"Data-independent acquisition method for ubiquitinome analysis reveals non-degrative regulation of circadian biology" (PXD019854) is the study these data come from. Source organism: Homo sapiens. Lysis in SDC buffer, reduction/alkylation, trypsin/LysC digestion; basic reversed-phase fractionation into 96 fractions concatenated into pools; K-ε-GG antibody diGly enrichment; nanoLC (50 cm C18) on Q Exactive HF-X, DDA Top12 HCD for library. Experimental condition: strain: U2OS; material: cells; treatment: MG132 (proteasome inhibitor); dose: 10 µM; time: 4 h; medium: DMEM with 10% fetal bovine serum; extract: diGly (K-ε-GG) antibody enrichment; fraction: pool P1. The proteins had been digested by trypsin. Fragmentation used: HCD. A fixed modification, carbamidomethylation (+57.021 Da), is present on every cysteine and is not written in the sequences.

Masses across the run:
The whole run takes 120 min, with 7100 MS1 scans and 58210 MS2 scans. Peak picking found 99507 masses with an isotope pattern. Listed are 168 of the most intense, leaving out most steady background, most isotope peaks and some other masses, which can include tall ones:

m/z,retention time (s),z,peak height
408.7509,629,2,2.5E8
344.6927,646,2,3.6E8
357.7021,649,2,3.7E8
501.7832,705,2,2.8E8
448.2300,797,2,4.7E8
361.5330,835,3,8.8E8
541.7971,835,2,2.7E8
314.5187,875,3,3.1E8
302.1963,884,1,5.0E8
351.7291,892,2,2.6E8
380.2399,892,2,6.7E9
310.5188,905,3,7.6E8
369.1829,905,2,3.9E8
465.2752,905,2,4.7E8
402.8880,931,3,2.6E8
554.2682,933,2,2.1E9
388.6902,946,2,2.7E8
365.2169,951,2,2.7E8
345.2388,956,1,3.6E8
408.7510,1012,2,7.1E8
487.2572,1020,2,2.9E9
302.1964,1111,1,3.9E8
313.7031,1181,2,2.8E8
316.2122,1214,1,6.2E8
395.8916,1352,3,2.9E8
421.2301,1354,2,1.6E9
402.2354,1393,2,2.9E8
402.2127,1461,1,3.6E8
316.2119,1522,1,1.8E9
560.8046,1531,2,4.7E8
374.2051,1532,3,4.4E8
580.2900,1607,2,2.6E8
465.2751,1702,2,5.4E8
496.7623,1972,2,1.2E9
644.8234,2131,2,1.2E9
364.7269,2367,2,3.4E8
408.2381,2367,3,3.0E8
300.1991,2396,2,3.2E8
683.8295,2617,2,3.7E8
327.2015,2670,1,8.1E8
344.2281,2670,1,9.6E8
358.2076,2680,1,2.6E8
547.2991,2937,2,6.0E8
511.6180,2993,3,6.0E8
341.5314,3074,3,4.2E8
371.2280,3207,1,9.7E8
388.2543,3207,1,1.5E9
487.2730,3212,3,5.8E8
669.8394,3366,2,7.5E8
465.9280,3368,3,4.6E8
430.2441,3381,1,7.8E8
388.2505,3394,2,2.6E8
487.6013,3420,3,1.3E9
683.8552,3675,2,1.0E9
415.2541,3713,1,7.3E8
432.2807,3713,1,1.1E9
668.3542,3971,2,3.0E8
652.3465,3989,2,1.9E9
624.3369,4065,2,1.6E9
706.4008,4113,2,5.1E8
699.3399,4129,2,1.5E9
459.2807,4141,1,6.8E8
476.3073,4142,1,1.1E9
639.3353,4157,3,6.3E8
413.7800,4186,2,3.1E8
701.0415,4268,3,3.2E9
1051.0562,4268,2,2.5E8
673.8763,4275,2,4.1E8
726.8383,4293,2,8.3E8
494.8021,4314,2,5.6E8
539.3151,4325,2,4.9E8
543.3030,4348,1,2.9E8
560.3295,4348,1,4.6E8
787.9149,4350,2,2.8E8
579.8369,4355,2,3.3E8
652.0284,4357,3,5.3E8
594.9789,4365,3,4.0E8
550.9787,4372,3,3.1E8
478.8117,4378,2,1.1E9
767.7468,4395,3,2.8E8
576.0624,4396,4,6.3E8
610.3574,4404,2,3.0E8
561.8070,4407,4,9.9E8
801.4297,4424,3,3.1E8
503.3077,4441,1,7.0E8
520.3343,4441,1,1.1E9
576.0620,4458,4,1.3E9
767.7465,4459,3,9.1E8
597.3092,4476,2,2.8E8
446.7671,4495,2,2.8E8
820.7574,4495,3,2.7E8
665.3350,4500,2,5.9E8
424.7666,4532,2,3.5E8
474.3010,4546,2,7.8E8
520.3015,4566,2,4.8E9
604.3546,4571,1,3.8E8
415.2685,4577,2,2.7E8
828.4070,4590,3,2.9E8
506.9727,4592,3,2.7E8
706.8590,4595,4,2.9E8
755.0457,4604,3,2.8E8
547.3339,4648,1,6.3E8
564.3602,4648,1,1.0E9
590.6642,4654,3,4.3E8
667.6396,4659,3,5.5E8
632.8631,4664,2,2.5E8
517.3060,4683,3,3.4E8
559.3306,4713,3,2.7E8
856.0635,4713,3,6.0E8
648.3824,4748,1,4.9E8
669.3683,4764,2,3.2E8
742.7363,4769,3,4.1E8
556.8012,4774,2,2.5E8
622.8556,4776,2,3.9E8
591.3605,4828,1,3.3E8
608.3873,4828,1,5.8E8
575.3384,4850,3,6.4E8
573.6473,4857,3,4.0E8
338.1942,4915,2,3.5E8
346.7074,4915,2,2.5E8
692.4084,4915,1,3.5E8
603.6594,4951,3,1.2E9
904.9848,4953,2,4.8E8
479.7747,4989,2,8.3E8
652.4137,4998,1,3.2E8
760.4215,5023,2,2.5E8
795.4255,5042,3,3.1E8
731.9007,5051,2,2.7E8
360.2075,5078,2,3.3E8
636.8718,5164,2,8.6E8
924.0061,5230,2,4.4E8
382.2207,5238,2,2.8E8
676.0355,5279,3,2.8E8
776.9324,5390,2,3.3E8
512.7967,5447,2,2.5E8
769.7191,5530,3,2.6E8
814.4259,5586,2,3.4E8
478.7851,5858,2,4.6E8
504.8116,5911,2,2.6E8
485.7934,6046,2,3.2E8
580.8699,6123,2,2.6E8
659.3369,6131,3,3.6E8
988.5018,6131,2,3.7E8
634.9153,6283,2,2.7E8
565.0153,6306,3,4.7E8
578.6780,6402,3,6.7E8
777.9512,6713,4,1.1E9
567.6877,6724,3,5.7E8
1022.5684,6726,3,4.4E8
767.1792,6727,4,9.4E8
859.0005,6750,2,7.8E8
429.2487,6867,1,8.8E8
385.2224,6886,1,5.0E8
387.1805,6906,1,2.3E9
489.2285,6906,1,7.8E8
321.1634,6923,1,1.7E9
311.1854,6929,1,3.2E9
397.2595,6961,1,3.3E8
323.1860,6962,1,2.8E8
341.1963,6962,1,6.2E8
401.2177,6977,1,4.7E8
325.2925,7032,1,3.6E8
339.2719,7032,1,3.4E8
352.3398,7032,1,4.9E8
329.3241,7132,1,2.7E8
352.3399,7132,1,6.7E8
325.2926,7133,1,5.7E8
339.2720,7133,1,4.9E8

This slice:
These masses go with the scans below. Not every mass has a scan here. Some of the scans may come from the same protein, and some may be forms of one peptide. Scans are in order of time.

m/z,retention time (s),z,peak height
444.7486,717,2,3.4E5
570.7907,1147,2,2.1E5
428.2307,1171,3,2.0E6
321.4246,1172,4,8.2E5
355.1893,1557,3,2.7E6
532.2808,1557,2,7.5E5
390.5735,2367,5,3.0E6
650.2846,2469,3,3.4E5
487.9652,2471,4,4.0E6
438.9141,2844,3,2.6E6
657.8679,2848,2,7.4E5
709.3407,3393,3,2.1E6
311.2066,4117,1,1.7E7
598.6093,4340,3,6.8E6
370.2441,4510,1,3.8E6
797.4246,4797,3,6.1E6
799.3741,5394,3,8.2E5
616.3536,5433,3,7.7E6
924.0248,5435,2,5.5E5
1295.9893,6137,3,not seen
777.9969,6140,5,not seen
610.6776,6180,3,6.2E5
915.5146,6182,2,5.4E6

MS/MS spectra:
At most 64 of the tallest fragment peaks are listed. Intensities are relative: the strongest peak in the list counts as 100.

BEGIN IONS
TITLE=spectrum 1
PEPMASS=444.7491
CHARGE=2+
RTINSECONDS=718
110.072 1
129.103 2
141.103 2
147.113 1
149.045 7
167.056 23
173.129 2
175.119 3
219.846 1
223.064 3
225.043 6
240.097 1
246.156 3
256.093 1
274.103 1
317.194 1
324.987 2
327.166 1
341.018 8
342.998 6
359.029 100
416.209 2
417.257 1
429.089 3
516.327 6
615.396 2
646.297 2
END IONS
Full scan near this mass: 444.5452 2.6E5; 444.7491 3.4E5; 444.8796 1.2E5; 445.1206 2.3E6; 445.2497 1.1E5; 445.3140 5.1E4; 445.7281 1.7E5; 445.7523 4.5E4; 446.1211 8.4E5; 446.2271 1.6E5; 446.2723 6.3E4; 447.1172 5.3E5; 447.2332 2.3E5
Peptide: GDTVVK[GG]R [high]
Annotated peaks:
175.119 y1
256.093 b3-H2O
274.103 b3
417.257 y2
516.327 y3
615.396 y4

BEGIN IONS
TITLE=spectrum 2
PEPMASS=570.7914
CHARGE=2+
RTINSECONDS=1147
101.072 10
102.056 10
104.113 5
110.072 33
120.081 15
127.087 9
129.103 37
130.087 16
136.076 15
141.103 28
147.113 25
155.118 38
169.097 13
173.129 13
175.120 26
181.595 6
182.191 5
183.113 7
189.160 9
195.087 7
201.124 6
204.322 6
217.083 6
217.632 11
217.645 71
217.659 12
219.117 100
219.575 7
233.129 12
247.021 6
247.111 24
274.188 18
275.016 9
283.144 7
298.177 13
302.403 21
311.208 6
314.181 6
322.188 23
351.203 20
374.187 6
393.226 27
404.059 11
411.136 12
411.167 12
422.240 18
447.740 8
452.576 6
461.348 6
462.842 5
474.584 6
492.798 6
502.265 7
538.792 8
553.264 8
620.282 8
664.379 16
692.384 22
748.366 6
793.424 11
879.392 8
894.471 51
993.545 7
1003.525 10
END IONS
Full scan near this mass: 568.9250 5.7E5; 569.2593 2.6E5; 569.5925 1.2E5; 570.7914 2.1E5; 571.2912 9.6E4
Peptide: M[Oxidation]VTEK[GG]AGFK [very high]
Annotated peaks:
102.056 imm E
120.081 imm F
129.103 y1-H2O
130.087 y1-NH3
147.113 y1
183.113 b2-CH4SO
219.117 a2
247.111 b2
351.203 y3
422.240 y4
447.740 y7²⁺
538.792 p-CH4SO²⁺
664.379 y5
793.424 y6
894.471 y7
993.545 y8

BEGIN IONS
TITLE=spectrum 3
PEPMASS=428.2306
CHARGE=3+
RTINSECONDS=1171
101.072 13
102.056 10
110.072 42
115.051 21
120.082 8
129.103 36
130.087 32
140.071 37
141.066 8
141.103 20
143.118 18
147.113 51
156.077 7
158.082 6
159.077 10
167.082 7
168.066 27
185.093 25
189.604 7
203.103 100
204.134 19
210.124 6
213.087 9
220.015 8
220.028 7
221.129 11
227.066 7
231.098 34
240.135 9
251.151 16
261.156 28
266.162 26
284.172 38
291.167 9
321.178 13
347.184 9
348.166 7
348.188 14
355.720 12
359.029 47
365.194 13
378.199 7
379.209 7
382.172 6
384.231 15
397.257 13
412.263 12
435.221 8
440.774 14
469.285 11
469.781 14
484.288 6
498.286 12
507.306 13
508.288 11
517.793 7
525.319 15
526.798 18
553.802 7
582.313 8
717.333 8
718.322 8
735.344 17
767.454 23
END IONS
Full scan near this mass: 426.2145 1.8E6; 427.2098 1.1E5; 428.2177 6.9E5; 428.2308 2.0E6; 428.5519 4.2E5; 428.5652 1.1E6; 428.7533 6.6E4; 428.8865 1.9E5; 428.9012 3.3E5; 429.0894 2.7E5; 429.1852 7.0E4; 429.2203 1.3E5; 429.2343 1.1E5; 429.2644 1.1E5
Peptide: TEDGLK[GG]QLHK [very high]
Annotated peaks:
101.072 imm Q
102.056 imm E
110.072 imm H
129.103 y1-H2O
130.087 y1-NH3
147.113 y1
203.103 a2
213.087 b2-H2O
231.098 b2
251.151 internal-LH
266.162 y2-H2O
284.172 y2
379.209 internal-QLH
384.231 y5²⁺
397.257 y3
440.774 y6²⁺
469.285 y7²⁺
484.288 internal-LK[GG]Q
507.306 y4-H2O
508.288 y4-NH3
517.793 y8-H2O²⁺
525.319 y4
526.798 y8²⁺
582.313 y9-H2O²⁺
767.454 y5

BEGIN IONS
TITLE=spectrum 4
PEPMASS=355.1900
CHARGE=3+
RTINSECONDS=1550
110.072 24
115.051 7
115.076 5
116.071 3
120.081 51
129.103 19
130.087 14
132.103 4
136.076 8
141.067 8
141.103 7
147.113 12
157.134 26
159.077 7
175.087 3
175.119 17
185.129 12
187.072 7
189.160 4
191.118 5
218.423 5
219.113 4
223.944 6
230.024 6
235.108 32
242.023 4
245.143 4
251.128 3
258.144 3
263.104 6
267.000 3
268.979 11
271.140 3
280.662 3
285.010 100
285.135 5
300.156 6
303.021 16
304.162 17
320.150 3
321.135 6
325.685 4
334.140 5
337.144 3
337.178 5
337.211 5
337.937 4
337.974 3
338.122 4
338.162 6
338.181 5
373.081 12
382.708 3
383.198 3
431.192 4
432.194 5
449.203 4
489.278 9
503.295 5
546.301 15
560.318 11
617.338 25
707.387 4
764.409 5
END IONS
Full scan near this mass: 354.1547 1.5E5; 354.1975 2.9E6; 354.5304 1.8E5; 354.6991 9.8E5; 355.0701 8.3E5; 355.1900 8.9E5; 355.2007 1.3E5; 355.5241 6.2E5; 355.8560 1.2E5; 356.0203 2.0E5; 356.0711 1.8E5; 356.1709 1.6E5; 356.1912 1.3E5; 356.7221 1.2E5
Peptide: LADFAK[GG]ER [very high]
Annotated peaks:
120.081 imm F
157.134 a2
175.119 y1
185.129 b2
300.156 b3
304.162 y2
334.140 internal-ADF
382.708 y5²⁺
546.301 y3
617.338 y4
764.409 y5

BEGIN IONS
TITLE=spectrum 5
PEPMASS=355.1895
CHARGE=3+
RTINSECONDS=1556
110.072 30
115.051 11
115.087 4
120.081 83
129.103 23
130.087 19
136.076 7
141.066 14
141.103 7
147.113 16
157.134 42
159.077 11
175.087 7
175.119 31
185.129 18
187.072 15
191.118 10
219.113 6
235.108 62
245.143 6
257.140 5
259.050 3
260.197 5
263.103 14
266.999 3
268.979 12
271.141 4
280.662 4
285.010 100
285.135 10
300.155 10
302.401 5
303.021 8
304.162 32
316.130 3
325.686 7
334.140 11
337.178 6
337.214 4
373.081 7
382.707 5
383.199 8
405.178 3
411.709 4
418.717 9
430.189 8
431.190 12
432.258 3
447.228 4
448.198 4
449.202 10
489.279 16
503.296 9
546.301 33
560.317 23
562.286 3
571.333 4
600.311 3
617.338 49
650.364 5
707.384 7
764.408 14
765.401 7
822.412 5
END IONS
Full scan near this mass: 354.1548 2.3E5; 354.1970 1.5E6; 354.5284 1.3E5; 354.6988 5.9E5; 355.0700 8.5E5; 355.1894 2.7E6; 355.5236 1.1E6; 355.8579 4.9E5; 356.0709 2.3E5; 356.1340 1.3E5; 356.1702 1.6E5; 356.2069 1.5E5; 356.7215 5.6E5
The same precursor as scan 4 and at about the same time. Recurring here: that scan's b2, b3, y1, y2, y3, y4, y5 and y5²⁺.
Peptide: LADFAK[GG]ER [very high]
Annotated peaks:
120.081 imm F
157.134 a2
175.119 y1
185.129 b2
300.155 b3
304.162 y2
334.140 internal-ADF
382.707 y5²⁺
405.178 internal-ADFA
447.228 b4
546.301 y3
600.311 y4-NH3
617.338 y4
764.408 y5

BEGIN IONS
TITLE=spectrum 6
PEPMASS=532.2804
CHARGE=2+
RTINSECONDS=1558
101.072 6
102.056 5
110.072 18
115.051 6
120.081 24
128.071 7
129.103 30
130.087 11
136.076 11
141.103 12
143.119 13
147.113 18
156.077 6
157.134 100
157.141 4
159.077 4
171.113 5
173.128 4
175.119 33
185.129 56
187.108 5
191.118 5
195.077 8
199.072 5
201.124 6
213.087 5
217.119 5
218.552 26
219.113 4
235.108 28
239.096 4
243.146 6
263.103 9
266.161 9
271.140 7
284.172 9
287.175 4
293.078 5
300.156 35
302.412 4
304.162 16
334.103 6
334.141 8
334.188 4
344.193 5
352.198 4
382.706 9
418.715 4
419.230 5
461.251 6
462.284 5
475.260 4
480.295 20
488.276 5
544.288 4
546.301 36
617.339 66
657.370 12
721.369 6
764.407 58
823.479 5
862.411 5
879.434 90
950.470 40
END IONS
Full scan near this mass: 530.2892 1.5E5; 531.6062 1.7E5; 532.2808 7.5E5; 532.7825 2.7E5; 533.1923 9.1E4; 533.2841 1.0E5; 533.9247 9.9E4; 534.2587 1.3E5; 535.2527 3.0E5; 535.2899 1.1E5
Same neutral mass as scan 5, at another charge and at about the same time. Shared peaks include scan 5's b2, b3, y1, y2, y3, y4, y5 and y5²⁺.
Peptide: LADFAK[GG]ER [very high]
Annotated peaks:
102.056 imm E
120.081 imm F
157.134 a2
175.119 y1
185.129 b2
191.118 internal-FA-CO
219.113 internal-FA
235.108 internal-DF-CO
263.103 internal-DF
300.156 b3
304.162 y2
334.141 internal-ADF
382.706 y5²⁺
461.251 internal-FAK[GG]
546.301 y3
617.339 y4
764.407 y5
862.411 y6-NH3
879.434 y6
950.470 y7

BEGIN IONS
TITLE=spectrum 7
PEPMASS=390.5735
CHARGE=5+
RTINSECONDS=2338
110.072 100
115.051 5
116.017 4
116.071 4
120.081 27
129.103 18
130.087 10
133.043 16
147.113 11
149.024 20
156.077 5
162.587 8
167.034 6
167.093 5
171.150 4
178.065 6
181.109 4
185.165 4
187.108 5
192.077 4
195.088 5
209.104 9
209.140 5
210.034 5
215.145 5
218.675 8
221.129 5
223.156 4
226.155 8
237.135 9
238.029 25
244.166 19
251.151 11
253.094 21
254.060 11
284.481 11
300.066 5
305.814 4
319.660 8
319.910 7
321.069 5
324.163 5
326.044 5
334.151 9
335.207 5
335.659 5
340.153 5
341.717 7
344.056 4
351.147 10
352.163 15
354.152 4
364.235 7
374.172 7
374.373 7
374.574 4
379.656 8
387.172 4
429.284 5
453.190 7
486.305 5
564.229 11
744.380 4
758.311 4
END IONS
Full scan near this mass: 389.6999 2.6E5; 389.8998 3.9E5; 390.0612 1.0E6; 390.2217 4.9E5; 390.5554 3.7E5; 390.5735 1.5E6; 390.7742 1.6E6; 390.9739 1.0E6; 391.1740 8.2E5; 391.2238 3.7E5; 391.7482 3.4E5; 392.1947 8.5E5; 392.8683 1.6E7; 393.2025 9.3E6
Peptide: HDVM[Oxidation]AHVHTFGHCCPK [very high]
Annotated peaks:
110.072 imm H
120.081 imm F
129.103 y1-H2O
130.087 y1-NH3
133.043 imm C(cam)
147.113 y1
167.093 internal-GH-CO
181.109 internal-AH-CO
195.088 internal-GH
209.104 internal-AH
209.140 internal-HV-CO
226.155 y2-H2O
237.135 internal-HV
244.166 y2
253.094 b2
321.069 internal-CC
324.163 a3
334.151 b3-H2O
351.147 y5²⁺
352.163 b3
354.152 b6²⁺
379.656 y6²⁺
387.172 p-NH3⁵⁺
453.190 y7²⁺
564.229 y4
758.311 y6

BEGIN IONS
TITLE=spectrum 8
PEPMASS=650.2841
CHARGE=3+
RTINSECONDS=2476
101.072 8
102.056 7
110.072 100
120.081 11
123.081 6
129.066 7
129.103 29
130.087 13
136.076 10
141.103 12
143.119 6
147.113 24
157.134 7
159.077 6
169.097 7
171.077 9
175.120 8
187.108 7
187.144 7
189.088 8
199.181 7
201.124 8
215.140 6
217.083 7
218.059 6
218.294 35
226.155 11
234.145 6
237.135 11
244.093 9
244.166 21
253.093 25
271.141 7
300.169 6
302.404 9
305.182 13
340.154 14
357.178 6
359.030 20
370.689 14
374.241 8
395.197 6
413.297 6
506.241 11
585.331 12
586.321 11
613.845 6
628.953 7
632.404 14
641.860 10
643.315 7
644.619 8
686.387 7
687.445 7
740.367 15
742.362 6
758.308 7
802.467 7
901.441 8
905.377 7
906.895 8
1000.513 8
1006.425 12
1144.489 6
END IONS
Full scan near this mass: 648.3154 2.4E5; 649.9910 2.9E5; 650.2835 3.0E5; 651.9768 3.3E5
Same neutral mass as scan 7, at another charge, but 2 min later. Shared peaks include scan 7's b2, y1, y2 and y6.
Peptide: HDVM[Oxidation]AHVHTFGHCCPK [high]
Annotated peaks:
110.072 imm H
120.081 imm F
129.103 y1-H2O
130.087 y1-NH3
147.113 y1
226.155 y2-H2O
244.166 y2
253.093 b2
628.953 p-CH4SO³⁺
742.362 b7-CH4SO
758.308 y6
905.377 y7
1006.425 y8

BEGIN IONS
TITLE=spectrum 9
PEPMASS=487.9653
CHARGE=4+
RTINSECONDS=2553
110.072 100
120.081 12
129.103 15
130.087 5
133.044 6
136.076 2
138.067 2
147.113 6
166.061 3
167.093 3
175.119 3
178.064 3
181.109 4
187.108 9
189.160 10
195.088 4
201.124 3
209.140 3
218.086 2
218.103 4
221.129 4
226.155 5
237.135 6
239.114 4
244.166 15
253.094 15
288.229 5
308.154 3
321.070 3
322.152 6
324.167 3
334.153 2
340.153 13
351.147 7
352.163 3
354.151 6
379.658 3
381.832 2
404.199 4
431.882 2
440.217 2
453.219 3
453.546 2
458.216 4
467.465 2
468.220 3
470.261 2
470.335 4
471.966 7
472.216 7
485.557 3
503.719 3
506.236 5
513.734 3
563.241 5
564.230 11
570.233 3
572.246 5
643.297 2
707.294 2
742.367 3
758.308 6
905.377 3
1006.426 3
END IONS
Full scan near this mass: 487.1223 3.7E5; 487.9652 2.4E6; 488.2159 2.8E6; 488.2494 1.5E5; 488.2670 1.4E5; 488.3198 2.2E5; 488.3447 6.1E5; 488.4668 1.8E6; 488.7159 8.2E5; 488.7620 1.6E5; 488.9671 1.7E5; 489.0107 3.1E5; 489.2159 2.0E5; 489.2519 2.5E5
The same neutral mass as scan 7, in a different charge state, but 4 min later. Shared peaks include scan 7's b3, b6²⁺, y1, y2, y4, y5²⁺, y6 and y6²⁺.
Peptide: HDVM[Oxidation]AHVHTFGHCCPK [very high]
Annotated peaks:
110.072 imm H
120.081 imm F
129.103 y1-H2O
130.087 y1-NH3
133.044 imm C(cam)
147.113 y1
167.093 internal-GH-CO
195.088 internal-GH
209.140 internal-HV-CO
226.155 y2-H2O
237.135 internal-HV
239.114 internal-HT
244.166 y2
253.094 b2
321.070 internal-CC
324.167 a3
334.153 b3-H2O
351.147 y5²⁺
352.163 b3
354.151 b6²⁺
379.658 y6²⁺
381.832 y9³⁺
404.199 y3
471.966 p-CH4SO⁴⁺
472.216 b8²⁺
503.719 y8²⁺
506.236 b5-CH4SO
513.734 b9-H2O²⁺
563.241 y9-H2O²⁺
564.230 y4
570.233 b5
572.246 y9²⁺
643.297 b6-CH4SO
707.294 b6
742.367 b7-CH4SO
758.308 y6
905.377 y7
1006.426 y8

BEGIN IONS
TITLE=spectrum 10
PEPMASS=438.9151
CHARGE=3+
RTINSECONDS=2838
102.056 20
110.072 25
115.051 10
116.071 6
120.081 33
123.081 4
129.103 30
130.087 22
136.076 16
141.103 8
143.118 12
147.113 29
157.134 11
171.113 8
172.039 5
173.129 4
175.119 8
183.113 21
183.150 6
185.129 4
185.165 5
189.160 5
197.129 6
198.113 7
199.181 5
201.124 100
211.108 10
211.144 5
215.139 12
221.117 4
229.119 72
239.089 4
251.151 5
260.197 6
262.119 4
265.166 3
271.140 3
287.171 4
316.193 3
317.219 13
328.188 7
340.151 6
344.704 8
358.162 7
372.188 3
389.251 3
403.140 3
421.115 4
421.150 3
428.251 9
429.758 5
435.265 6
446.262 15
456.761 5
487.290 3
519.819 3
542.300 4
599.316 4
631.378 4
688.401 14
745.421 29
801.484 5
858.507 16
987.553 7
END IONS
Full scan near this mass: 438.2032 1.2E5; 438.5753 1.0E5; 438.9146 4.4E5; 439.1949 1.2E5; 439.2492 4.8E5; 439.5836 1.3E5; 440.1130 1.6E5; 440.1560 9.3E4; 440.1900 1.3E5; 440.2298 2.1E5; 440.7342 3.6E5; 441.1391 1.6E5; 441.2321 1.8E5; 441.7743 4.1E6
Peptide: VEVEIGK[GG]EGLK [very high]
Annotated peaks:
102.056 imm E
129.103 y1-H2O
130.087 y1-NH3
143.118 internal-IG-CO
147.113 y1
171.113 internal-IG
201.124 a2
211.108 b2-H2O
229.119 b2
260.197 y2
317.219 y3
328.188 b3
340.151 internal-EVE-H2O
344.704 y5²⁺
358.162 internal-EVE
372.188 internal-K[GG]E
428.251 y4-H2O
429.758 y7²⁺
446.262 y4
688.401 y5
745.421 y6
858.507 y7
987.553 y8

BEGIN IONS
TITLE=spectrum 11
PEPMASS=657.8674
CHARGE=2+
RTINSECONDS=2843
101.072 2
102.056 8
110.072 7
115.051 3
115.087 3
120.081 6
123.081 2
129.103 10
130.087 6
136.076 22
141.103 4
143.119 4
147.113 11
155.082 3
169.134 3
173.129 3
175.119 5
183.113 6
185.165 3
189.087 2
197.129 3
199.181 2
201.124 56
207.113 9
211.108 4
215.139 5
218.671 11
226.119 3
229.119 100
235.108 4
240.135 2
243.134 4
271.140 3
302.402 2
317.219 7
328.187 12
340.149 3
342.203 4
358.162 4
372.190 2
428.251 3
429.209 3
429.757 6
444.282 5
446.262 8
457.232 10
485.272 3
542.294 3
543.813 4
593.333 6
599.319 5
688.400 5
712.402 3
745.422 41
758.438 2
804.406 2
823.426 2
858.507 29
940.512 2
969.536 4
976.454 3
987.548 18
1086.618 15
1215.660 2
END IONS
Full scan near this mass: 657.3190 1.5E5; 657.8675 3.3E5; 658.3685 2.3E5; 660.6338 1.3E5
The same neutral mass as scan 10, at another charge and at about the same time. The peaks in common include scan 10's y1, y3, y4, y5, y6, y7, y7²⁺ and y8.
Peptide: VEVEIGK[GG]EGLK [very high]
Annotated peaks:
102.056 imm E
129.103 y1-H2O
130.087 y1-NH3
147.113 y1
201.124 a2
211.108 b2-H2O
215.139 internal-EI-CO
229.119 b2
243.134 internal-EI
317.219 y3
328.187 b3
340.149 internal-EVE-H2O
342.203 internal-VEI
358.162 internal-EVE
372.190 internal-K[GG]E
428.251 y4-H2O
429.209 internal-GK[GG]E
429.757 y7²⁺
446.262 y4
457.232 b4
485.272 y8-H2O²⁺
542.294 internal-EIGK[GG]
543.813 y9²⁺
688.400 y5
745.422 y6
858.507 y7
969.536 y8-H2O
987.548 y8
1086.618 y9
1215.660 y10

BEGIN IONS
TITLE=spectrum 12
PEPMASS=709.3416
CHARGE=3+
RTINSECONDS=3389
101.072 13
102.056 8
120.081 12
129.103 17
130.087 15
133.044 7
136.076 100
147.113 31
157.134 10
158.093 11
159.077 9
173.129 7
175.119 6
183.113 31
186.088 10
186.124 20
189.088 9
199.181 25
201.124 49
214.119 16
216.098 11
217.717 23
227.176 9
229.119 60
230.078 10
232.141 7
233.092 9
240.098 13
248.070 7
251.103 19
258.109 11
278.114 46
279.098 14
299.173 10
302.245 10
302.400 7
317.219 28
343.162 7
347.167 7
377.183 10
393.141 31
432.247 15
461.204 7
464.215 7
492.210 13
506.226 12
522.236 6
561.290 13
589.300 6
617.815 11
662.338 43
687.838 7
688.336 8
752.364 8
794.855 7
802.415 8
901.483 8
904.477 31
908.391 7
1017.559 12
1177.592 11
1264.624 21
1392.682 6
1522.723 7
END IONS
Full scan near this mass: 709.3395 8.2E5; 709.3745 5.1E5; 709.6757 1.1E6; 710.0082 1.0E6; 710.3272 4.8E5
Peptide: IDYNVEQSCIK[GG]TEDGLK [very high]
Annotated peaks:
101.072 imm Q
102.056 imm E
129.103 y1-H2O
130.087 y1-NH3
133.044 imm C(cam)
136.076 imm Y
147.113 y1
186.124 internal-NV-CO
201.124 a2
214.119 internal-NV
216.098 internal-QS
229.119 b2
240.098 internal-EQ-H2O
248.070 internal-SC
251.103 internal-DY-CO
258.109 internal-EQ
278.114 internal-YN
279.098 internal-DY
317.219 y3
343.162 internal-NVE
377.183 internal-YNV
393.141 internal-DYN
432.247 y4
492.210 internal-DYNV
506.226 b4
561.290 y5
589.300 y9²⁺
662.338 y6
687.838 y11-H2O²⁺
688.336 y11-NH3²⁺
752.364 y12-H2O²⁺
904.477 y7
1017.559 y8
1177.592 y9
1264.624 y10
1392.682 y11

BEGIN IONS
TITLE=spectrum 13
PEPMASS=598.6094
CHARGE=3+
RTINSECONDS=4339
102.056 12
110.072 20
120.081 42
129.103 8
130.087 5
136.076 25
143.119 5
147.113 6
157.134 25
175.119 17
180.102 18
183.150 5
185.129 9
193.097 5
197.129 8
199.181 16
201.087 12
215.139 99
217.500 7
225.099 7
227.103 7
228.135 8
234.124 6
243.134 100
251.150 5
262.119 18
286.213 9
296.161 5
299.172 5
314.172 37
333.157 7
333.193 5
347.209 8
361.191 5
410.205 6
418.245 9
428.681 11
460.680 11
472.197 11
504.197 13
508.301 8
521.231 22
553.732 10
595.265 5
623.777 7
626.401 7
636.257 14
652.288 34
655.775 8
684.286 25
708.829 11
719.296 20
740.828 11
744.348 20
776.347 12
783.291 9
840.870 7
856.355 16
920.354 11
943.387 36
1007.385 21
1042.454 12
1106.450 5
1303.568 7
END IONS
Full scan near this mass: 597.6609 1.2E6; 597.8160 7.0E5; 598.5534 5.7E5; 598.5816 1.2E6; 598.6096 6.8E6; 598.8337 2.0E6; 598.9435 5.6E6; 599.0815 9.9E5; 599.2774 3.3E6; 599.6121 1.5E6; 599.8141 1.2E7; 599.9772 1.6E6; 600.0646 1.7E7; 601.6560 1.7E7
Peptide: IEALGGFVSHM[Oxidation]DCWR [very high]
Annotated peaks:
102.056 imm E
110.072 imm H
120.081 imm F
157.134 internal-AL-CO
175.119 y1
185.129 internal-AL
201.087 internal-EA
215.139 a2
225.099 internal-SH
228.135 internal-LGG
243.134 b2
262.119 internal-GGF
296.161 b3-H2O
299.172 internal-ALGG
314.172 b3
361.191 internal-GGFV
428.681 y6-CH4SO²⁺
460.680 y6²⁺
472.197 y7-CH4SO²⁺
504.197 y7²⁺
521.231 y3
553.732 y8²⁺
623.777 y10-CH4SO²⁺
636.257 y4
652.288 y11-CH4SO²⁺
655.775 y10²⁺
684.286 y11²⁺
708.829 y12-CH4SO²⁺
719.296 y5-CH4SO
740.828 y12²⁺
744.348 y13-CH4SO²⁺
776.347 y13²⁺
783.291 y5
840.870 y14²⁺
856.355 y6-CH4SO
920.354 y6
943.387 y7-CH4SO
1007.385 y7
1042.454 y8-CH4SO
1106.450 y8
1303.568 y11-CH4SO

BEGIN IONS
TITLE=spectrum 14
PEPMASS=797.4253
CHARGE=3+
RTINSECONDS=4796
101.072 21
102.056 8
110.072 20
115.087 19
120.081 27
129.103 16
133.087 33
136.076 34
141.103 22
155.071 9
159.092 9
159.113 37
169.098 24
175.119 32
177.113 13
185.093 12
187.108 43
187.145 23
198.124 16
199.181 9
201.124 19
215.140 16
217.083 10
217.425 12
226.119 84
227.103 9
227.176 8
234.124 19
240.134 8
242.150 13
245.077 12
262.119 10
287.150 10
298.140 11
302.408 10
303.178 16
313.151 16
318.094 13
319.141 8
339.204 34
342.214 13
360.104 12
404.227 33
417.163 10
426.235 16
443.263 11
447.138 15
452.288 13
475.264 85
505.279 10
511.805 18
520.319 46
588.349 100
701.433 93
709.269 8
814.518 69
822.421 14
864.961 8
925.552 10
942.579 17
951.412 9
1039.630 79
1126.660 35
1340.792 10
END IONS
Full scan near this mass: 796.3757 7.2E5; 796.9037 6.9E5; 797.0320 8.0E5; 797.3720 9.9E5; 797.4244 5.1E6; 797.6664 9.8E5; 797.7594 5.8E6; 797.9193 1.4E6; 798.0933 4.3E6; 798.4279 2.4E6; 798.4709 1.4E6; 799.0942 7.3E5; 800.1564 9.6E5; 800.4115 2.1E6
Peptide: VSDDEYK[GG]VTISPQLLLATQR [very high]
Annotated peaks:
101.072 imm Q
102.056 imm E
136.076 imm Y
159.113 a2
169.098 b2-H2O
175.119 y1
185.093 internal-SP
187.108 b2
187.145 internal-TI-CO
198.124 internal-PQ-CO
199.181 internal-LL-CO
201.124 internal-VT
215.140 internal-TI
217.083 internal-DE-CO
226.119 internal-PQ
227.176 internal-LL
242.150 internal-QL
245.077 internal-DE
303.178 y2
313.151 internal-SPQ
318.094 internal-SDD
339.204 internal-PQL
342.214 y6-H2O²⁺
360.104 internal-DDE
404.227 y3
417.163 b4
426.235 internal-ISPQ
443.263 internal-K[GG]VT
447.138 internal-SDDE
452.288 internal-PQLL
475.264 y4
505.279 internal-YK[GG]V
511.805 y9-NH3²⁺
520.319 y9²⁺
588.349 y5
701.433 y6
709.269 b6
814.518 y7
925.552 y8-NH3
942.579 y8
951.412 b7
1039.630 y9
1126.660 y10
1340.792 y12

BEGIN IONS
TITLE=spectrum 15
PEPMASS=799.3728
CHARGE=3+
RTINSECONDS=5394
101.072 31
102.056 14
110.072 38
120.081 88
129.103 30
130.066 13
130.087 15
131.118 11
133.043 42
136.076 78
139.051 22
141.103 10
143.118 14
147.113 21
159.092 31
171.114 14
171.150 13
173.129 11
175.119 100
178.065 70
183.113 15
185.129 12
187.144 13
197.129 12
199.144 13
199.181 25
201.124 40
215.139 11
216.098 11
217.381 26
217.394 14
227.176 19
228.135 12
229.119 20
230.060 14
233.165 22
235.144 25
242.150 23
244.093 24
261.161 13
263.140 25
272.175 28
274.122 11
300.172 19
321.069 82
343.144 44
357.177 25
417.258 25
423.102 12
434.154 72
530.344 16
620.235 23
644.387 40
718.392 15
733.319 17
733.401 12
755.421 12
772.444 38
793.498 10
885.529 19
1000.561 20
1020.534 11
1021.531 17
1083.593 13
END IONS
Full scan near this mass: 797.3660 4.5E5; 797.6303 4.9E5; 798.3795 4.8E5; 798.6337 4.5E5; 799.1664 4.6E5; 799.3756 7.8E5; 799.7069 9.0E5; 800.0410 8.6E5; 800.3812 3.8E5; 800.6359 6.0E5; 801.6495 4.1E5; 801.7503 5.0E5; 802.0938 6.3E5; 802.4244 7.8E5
Peptide: CCLWIQDLCM[Oxidation]DLQNLK[GG]R [very high]
Annotated peaks:
101.072 imm Q
133.043 a1
159.092 imm W
175.119 y1
321.069 b2
357.177 internal-IQD
417.258 y2
423.102 internal-CM[Oxidation]D
434.154 b3
530.344 y3
620.235 b4
644.387 y4
733.319 b5
755.421 y5-NH3
772.444 y5
885.529 y6
1000.561 y7
1083.593 y8-CH4SO

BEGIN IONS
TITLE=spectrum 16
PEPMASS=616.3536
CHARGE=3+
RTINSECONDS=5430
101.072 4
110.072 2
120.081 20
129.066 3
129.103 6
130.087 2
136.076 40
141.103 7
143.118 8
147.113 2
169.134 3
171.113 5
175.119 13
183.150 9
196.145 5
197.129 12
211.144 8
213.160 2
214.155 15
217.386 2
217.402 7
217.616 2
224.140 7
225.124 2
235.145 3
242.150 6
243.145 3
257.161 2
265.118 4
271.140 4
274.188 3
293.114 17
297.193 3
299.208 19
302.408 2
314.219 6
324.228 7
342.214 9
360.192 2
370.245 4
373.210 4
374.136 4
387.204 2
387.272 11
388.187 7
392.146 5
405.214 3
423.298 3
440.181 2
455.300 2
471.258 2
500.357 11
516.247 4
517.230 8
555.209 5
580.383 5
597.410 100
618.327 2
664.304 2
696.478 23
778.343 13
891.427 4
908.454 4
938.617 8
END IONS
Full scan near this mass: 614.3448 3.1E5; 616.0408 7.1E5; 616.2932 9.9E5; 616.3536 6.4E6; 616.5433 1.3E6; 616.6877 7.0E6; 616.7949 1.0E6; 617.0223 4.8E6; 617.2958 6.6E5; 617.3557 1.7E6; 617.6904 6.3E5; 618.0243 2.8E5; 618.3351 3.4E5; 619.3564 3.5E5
Peptide: QLYEFDIK[GG]VPLLVR [very high]
Annotated peaks:
101.072 a1
120.081 imm F
136.076 imm Y
169.134 internal-VP-CO
175.119 y1
183.150 internal-PL-CO
197.129 internal-VP
211.144 internal-PL
213.160 internal-LV
214.155 a2
224.140 b2-H2O
225.124 b2-NH3
242.150 b2
257.161 y2-NH3
265.118 internal-YE-CO
274.188 y2
293.114 internal-YE
299.208 y5²⁺
314.219 internal-K[GG]V-CO
324.228 internal-PLL
342.214 internal-K[GG]V
370.245 y3-NH3
374.136 internal-EFD-H2O
387.204 b3-H2O
387.272 y3
388.187 b3-NH3
392.146 internal-EFD
405.214 b3
423.298 internal-VPLL
440.181 internal-YEF
455.300 internal-IK[GG]V
471.258 internal-DIK[GG]
500.357 y4
516.247 b4-H2O
517.230 b4-NH3
555.209 internal-YEFD
580.383 y5-NH3
597.410 y5
618.327 internal-FDIK[GG]
664.304 b5-NH3
696.478 y6
778.343 b6-H2O
891.427 b7-H2O
938.617 y7

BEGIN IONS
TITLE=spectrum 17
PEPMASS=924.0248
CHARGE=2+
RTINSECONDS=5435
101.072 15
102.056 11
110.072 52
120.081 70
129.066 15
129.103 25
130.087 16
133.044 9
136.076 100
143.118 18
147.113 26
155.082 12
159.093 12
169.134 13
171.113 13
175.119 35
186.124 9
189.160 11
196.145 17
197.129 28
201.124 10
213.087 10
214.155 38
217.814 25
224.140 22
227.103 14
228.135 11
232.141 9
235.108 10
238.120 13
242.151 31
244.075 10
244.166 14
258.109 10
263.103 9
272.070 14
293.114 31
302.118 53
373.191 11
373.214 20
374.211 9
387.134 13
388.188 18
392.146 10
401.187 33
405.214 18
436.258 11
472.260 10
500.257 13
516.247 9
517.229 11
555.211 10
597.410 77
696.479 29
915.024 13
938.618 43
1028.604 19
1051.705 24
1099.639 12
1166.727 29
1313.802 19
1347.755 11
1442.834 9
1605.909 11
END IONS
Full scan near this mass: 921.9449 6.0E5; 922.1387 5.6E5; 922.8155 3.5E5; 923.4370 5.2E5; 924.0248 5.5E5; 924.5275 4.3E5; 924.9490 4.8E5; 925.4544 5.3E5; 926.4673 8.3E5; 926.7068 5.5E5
Same neutral mass as scan 16, at another charge and at about the same time. The peaks in common include that scan's b2, b3, y1, y5, y6 and y7.
Peptide: QLYEFDIK[GG]VPLLVR [very high]
Annotated peaks:
101.072 a1
102.056 imm E
120.081 imm F
136.076 imm Y
169.134 internal-VP-CO
175.119 y1
197.129 internal-VP
214.155 a2
224.140 b2-H2O
235.108 internal-FD-CO
242.151 b2
263.103 internal-FD
293.114 internal-YE
388.188 b3-NH3
392.146 internal-EFD
405.214 b3
516.247 b4-H2O
517.229 b4-NH3
555.211 internal-YEFD
597.410 y5
696.479 y6
915.024 p-H2O²⁺
938.618 y7
1051.705 y8
1166.727 y9
1313.802 y10
1442.834 y11
1605.909 y12

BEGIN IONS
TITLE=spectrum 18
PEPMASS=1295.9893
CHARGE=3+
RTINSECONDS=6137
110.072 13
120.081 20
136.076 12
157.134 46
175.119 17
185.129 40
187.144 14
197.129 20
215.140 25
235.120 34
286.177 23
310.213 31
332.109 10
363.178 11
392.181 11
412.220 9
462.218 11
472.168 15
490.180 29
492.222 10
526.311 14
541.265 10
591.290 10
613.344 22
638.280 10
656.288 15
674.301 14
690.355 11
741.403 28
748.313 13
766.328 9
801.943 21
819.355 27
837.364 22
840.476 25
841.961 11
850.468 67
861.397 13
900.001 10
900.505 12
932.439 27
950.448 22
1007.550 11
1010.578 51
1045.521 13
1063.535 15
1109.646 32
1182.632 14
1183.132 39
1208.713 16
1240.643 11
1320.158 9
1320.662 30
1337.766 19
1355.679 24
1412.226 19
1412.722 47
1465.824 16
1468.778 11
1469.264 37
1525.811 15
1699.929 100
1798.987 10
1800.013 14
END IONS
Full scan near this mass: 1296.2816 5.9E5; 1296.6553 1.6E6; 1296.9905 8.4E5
Peptide: ALTGSEDYLLLACDGFFDVVPHQEVVGLVQSHLTR [very high]
Annotated peaks:
110.072 imm H
120.081 imm F
136.076 imm Y
157.134 a2
175.119 y1
185.129 b2
187.144 internal-LT-CO
197.129 internal-VP
215.140 internal-LT
235.120 internal-PH
286.177 b3
332.109 internal-SED
363.178 internal-PHQ
392.181 internal-DYL
412.220 b5-H2O
492.222 internal-PHQE
526.311 y4
541.265 b6-H2O
591.290 internal-PHQEV
613.344 y5
656.288 b7-H2O
674.301 b7
690.355 internal-PHQEVV
741.403 y6
801.943 y14²⁺
819.355 b8-H2O
837.364 b8
840.476 y7
841.961 y15-NH3²⁺
850.468 y15²⁺
900.001 y16²⁺
900.505 y16²⁺ M+1
932.439 b9-H2O
950.448 b9
1010.578 y9
1045.521 b10-H2O
1063.535 b10
1109.646 y10
1182.632 y21²⁺
1183.132 y21²⁺ M+1
1208.713 y11
1320.158 y23²⁺
1337.766 y12
1355.679 y24²⁺
1412.226 y25²⁺
1412.722 y25²⁺ M+1
1465.824 y13
1699.929 y15
1798.987 y16

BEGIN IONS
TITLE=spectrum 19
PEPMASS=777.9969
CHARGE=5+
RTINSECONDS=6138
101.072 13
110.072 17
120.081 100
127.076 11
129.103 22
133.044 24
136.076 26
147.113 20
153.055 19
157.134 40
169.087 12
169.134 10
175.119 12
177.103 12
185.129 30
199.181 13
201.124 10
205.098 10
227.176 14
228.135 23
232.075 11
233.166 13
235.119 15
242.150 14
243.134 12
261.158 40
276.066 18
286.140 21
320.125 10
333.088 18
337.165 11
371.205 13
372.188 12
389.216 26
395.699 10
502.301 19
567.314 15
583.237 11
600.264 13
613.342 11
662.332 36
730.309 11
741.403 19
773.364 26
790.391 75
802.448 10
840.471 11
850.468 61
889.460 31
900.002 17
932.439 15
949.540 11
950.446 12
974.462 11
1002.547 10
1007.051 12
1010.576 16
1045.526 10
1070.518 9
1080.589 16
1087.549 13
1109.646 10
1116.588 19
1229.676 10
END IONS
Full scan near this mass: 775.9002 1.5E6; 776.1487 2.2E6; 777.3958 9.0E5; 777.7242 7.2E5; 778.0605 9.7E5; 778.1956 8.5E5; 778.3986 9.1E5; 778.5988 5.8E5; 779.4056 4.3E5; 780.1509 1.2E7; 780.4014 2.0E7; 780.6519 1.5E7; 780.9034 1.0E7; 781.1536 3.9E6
The same neutral mass as scan 18, in a different charge state and at about the same time. The peaks in common include scan 18's y1, y5, y6, y7, y9, y10, y15²⁺ and y16²⁺.
Peptide: ALTGSEDYLLLACDGFFDVVPHQEVVGLVQSHLTR [high]
Annotated peaks:
101.072 imm Q
110.072 imm H
120.081 imm F
133.044 imm C(cam)
136.076 imm Y
157.134 a2
175.119 y1
185.129 b2
320.125 internal-DGF
333.088 internal-CDG
371.205 y6²⁺
567.314 y15³⁺
613.342 y5
741.403 y6
840.471 y7
850.468 y15²⁺
900.002 y16²⁺
932.439 b9-H2O
949.540 y17²⁺
950.446 b9
1007.051 y18²⁺
1010.576 y9
1045.526 b10-H2O
1080.589 y19²⁺
1109.646 y10

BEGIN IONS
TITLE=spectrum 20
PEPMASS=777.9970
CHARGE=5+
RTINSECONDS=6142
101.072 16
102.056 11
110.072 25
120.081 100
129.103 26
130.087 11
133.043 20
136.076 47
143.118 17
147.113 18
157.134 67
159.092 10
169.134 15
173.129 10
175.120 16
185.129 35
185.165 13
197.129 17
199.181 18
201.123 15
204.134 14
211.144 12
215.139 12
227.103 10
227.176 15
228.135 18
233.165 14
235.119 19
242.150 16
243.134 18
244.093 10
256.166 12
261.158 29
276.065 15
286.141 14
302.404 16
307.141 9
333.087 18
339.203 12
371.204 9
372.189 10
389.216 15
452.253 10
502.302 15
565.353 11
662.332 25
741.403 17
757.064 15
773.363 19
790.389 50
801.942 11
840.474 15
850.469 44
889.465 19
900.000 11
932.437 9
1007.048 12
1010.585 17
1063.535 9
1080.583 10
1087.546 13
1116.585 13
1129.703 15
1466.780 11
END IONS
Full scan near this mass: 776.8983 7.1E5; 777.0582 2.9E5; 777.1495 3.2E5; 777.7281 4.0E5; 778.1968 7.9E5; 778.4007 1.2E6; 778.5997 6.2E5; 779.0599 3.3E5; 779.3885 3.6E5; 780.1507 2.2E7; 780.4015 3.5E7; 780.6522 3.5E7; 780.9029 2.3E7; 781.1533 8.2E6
Same precursor as scan 19 and at about the same time. Shared peaks include that scan's y6, y6²⁺, y7, y9, y15²⁺, y16²⁺, y18²⁺ and y19²⁺.
Peptide: ALTGSEDYLLLACDGFFDVVPHQEVVGLVQSHLTR [high]
Annotated peaks:
101.072 imm Q
102.056 imm E
110.072 imm H
120.081 imm F
133.043 imm C(cam)
136.076 imm Y
157.134 a2
175.120 y1
185.129 b2
256.166 internal-VVG
333.087 internal-CDG
371.204 y6²⁺
741.403 y6
801.942 y14²⁺
840.474 y7
850.469 y15²⁺
900.000 y16²⁺
932.437 b9-H2O
1007.048 y18²⁺
1010.585 y9
1063.535 b10
1080.583 y19²⁺

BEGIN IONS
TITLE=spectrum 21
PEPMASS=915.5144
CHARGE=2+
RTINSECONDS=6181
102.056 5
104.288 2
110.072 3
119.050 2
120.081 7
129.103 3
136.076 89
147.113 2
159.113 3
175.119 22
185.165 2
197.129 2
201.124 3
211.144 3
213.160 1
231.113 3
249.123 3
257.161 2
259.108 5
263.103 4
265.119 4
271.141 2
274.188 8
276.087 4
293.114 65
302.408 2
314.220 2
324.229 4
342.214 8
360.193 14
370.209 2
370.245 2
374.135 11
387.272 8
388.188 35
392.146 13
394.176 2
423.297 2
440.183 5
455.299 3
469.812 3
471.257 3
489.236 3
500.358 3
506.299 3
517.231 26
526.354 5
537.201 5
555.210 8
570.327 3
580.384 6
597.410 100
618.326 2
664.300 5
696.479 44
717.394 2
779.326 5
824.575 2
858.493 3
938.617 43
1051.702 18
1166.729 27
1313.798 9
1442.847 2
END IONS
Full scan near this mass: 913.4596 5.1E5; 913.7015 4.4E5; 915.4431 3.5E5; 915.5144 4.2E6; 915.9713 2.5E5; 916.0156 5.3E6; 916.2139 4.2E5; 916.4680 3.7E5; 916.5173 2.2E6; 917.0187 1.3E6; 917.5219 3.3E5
Against scan 17, the neutral mass is about 17.02 Da lighter. The peaks in common include scan 17's y1, y5, y6, y7, y8, y9, y10 and y11. Shifted by that mass: scan 17's b3 to 388.188.
Peptide: [Gln->pyro-Glu]-QLYEFDIK[GG]VPLLVR [very high]
Annotated peaks:
102.056 imm E
120.081 imm F
136.076 imm Y
175.119 y1
185.165 internal-LV-CO
197.129 a2
211.144 internal-PL
213.160 internal-LV
257.161 y2-NH3
263.103 internal-FD
265.119 internal-YE-CO
274.188 y2
293.114 internal-YE
314.220 internal-K[GG]V-CO
324.229 internal-PLL
342.214 internal-K[GG]V
360.193 a3
370.245 y3-NH3
374.135 internal-EFD-H2O
387.272 y3
388.188 b3
392.146 internal-EFD
423.297 internal-VPLL
440.183 internal-YEF
455.299 internal-IK[GG]V
469.812 y7²⁺
471.257 internal-DIK[GG]
489.236 a4
500.358 y4
517.231 b4
526.354 y8²⁺
555.210 internal-YEFD
570.327 internal-DIK[GG]V
580.384 y5-NH3
597.410 y5
618.326 internal-FDIK[GG]
664.300 b5
696.479 y6
779.326 b6
938.617 y7
1051.702 y8
1166.729 y9
1313.798 y10
1442.847 y11

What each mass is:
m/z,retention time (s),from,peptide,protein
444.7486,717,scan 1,GDTVVK[GG]R,CNNM3
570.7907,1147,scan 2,M[Oxidation]VTEK[GG]AGFK,ADSL
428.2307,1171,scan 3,TEDGLK[GG]QLHK,STX16
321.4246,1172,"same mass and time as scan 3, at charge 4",TEDGLK[GG]QLHK,STX16
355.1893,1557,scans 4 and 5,LADFAK[GG]ER,ADSL
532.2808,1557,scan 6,LADFAK[GG]ER,ADSL
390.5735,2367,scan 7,HDVM[Oxidation]AHVHTFGHCCPK,ADSL
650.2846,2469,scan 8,HDVM[Oxidation]AHVHTFGHCCPK,ADSL
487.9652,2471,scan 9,HDVM[Oxidation]AHVHTFGHCCPK,ADSL
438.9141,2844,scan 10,VEVEIGK[GG]EGLK,CNNM3 (or a close relative)
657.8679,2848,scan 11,VEVEIGK[GG]EGLK,CNNM3 (or a close relative)
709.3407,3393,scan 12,IDYNVEQSCIK[GG]TEDGLK,STX16
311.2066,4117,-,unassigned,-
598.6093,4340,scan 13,IEALGGFVSHM[Oxidation]DCWR,PPM1F
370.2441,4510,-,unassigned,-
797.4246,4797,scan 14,VSDDEYK[GG]VTISPQLLLATQR,CNNM3 (or a close relative)
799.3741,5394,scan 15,CCLWIQDLCM[Oxidation]DLQNLK[GG]R,ADSL
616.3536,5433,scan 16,QLYEFDIK[GG]VPLLVR,GNS
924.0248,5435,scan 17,QLYEFDIK[GG]VPLLVR,GNS
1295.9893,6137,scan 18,ALTGSEDYLLLACDGFFDVVPHQEVVGLVQSHLTR,PPM1F
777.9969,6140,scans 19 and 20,ALTGSEDYLLLACDGFFDVVPHQEVVGLVQSHLTR,PPM1F
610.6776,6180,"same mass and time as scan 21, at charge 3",[Gln->pyro-Glu]-QLYEFDIK[GG]VPLLVR,GNS
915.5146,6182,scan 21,[Gln->pyro-Glu]-QLYEFDIK[GG]VPLLVR,GNS

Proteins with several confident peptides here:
- Scans 1, 10, 11 and 14: 3 peptides of Isoform 3 of Metal transporter CNNM3 (CNNM3, Q8NE01-3). These scans cover residues 409-415, 435-454 and 518-528 of its 680 residues. 2 of the peptides could also come from a close relative.
- Scans 2, 4, 5, 6, 7, 8, 9 and 15: 4 peptides of Adenylosuccinate lyase (ADSL, P30566). These scans cover residues 86-101, 142-149, 172-188 and 225-233 of its 484 residues.
- Scans 3 and 12: 2 peptides of Syntaxin-16 (STX16, O14662). These scans cover residues 271-291 of its 325 residues.
- Scans 13, 18, 19 and 20: 2 peptides of Protein phosphatase 1F (PPM1F, P49593). These scans cover residues 303-317 and 347-381 of its 454 residues.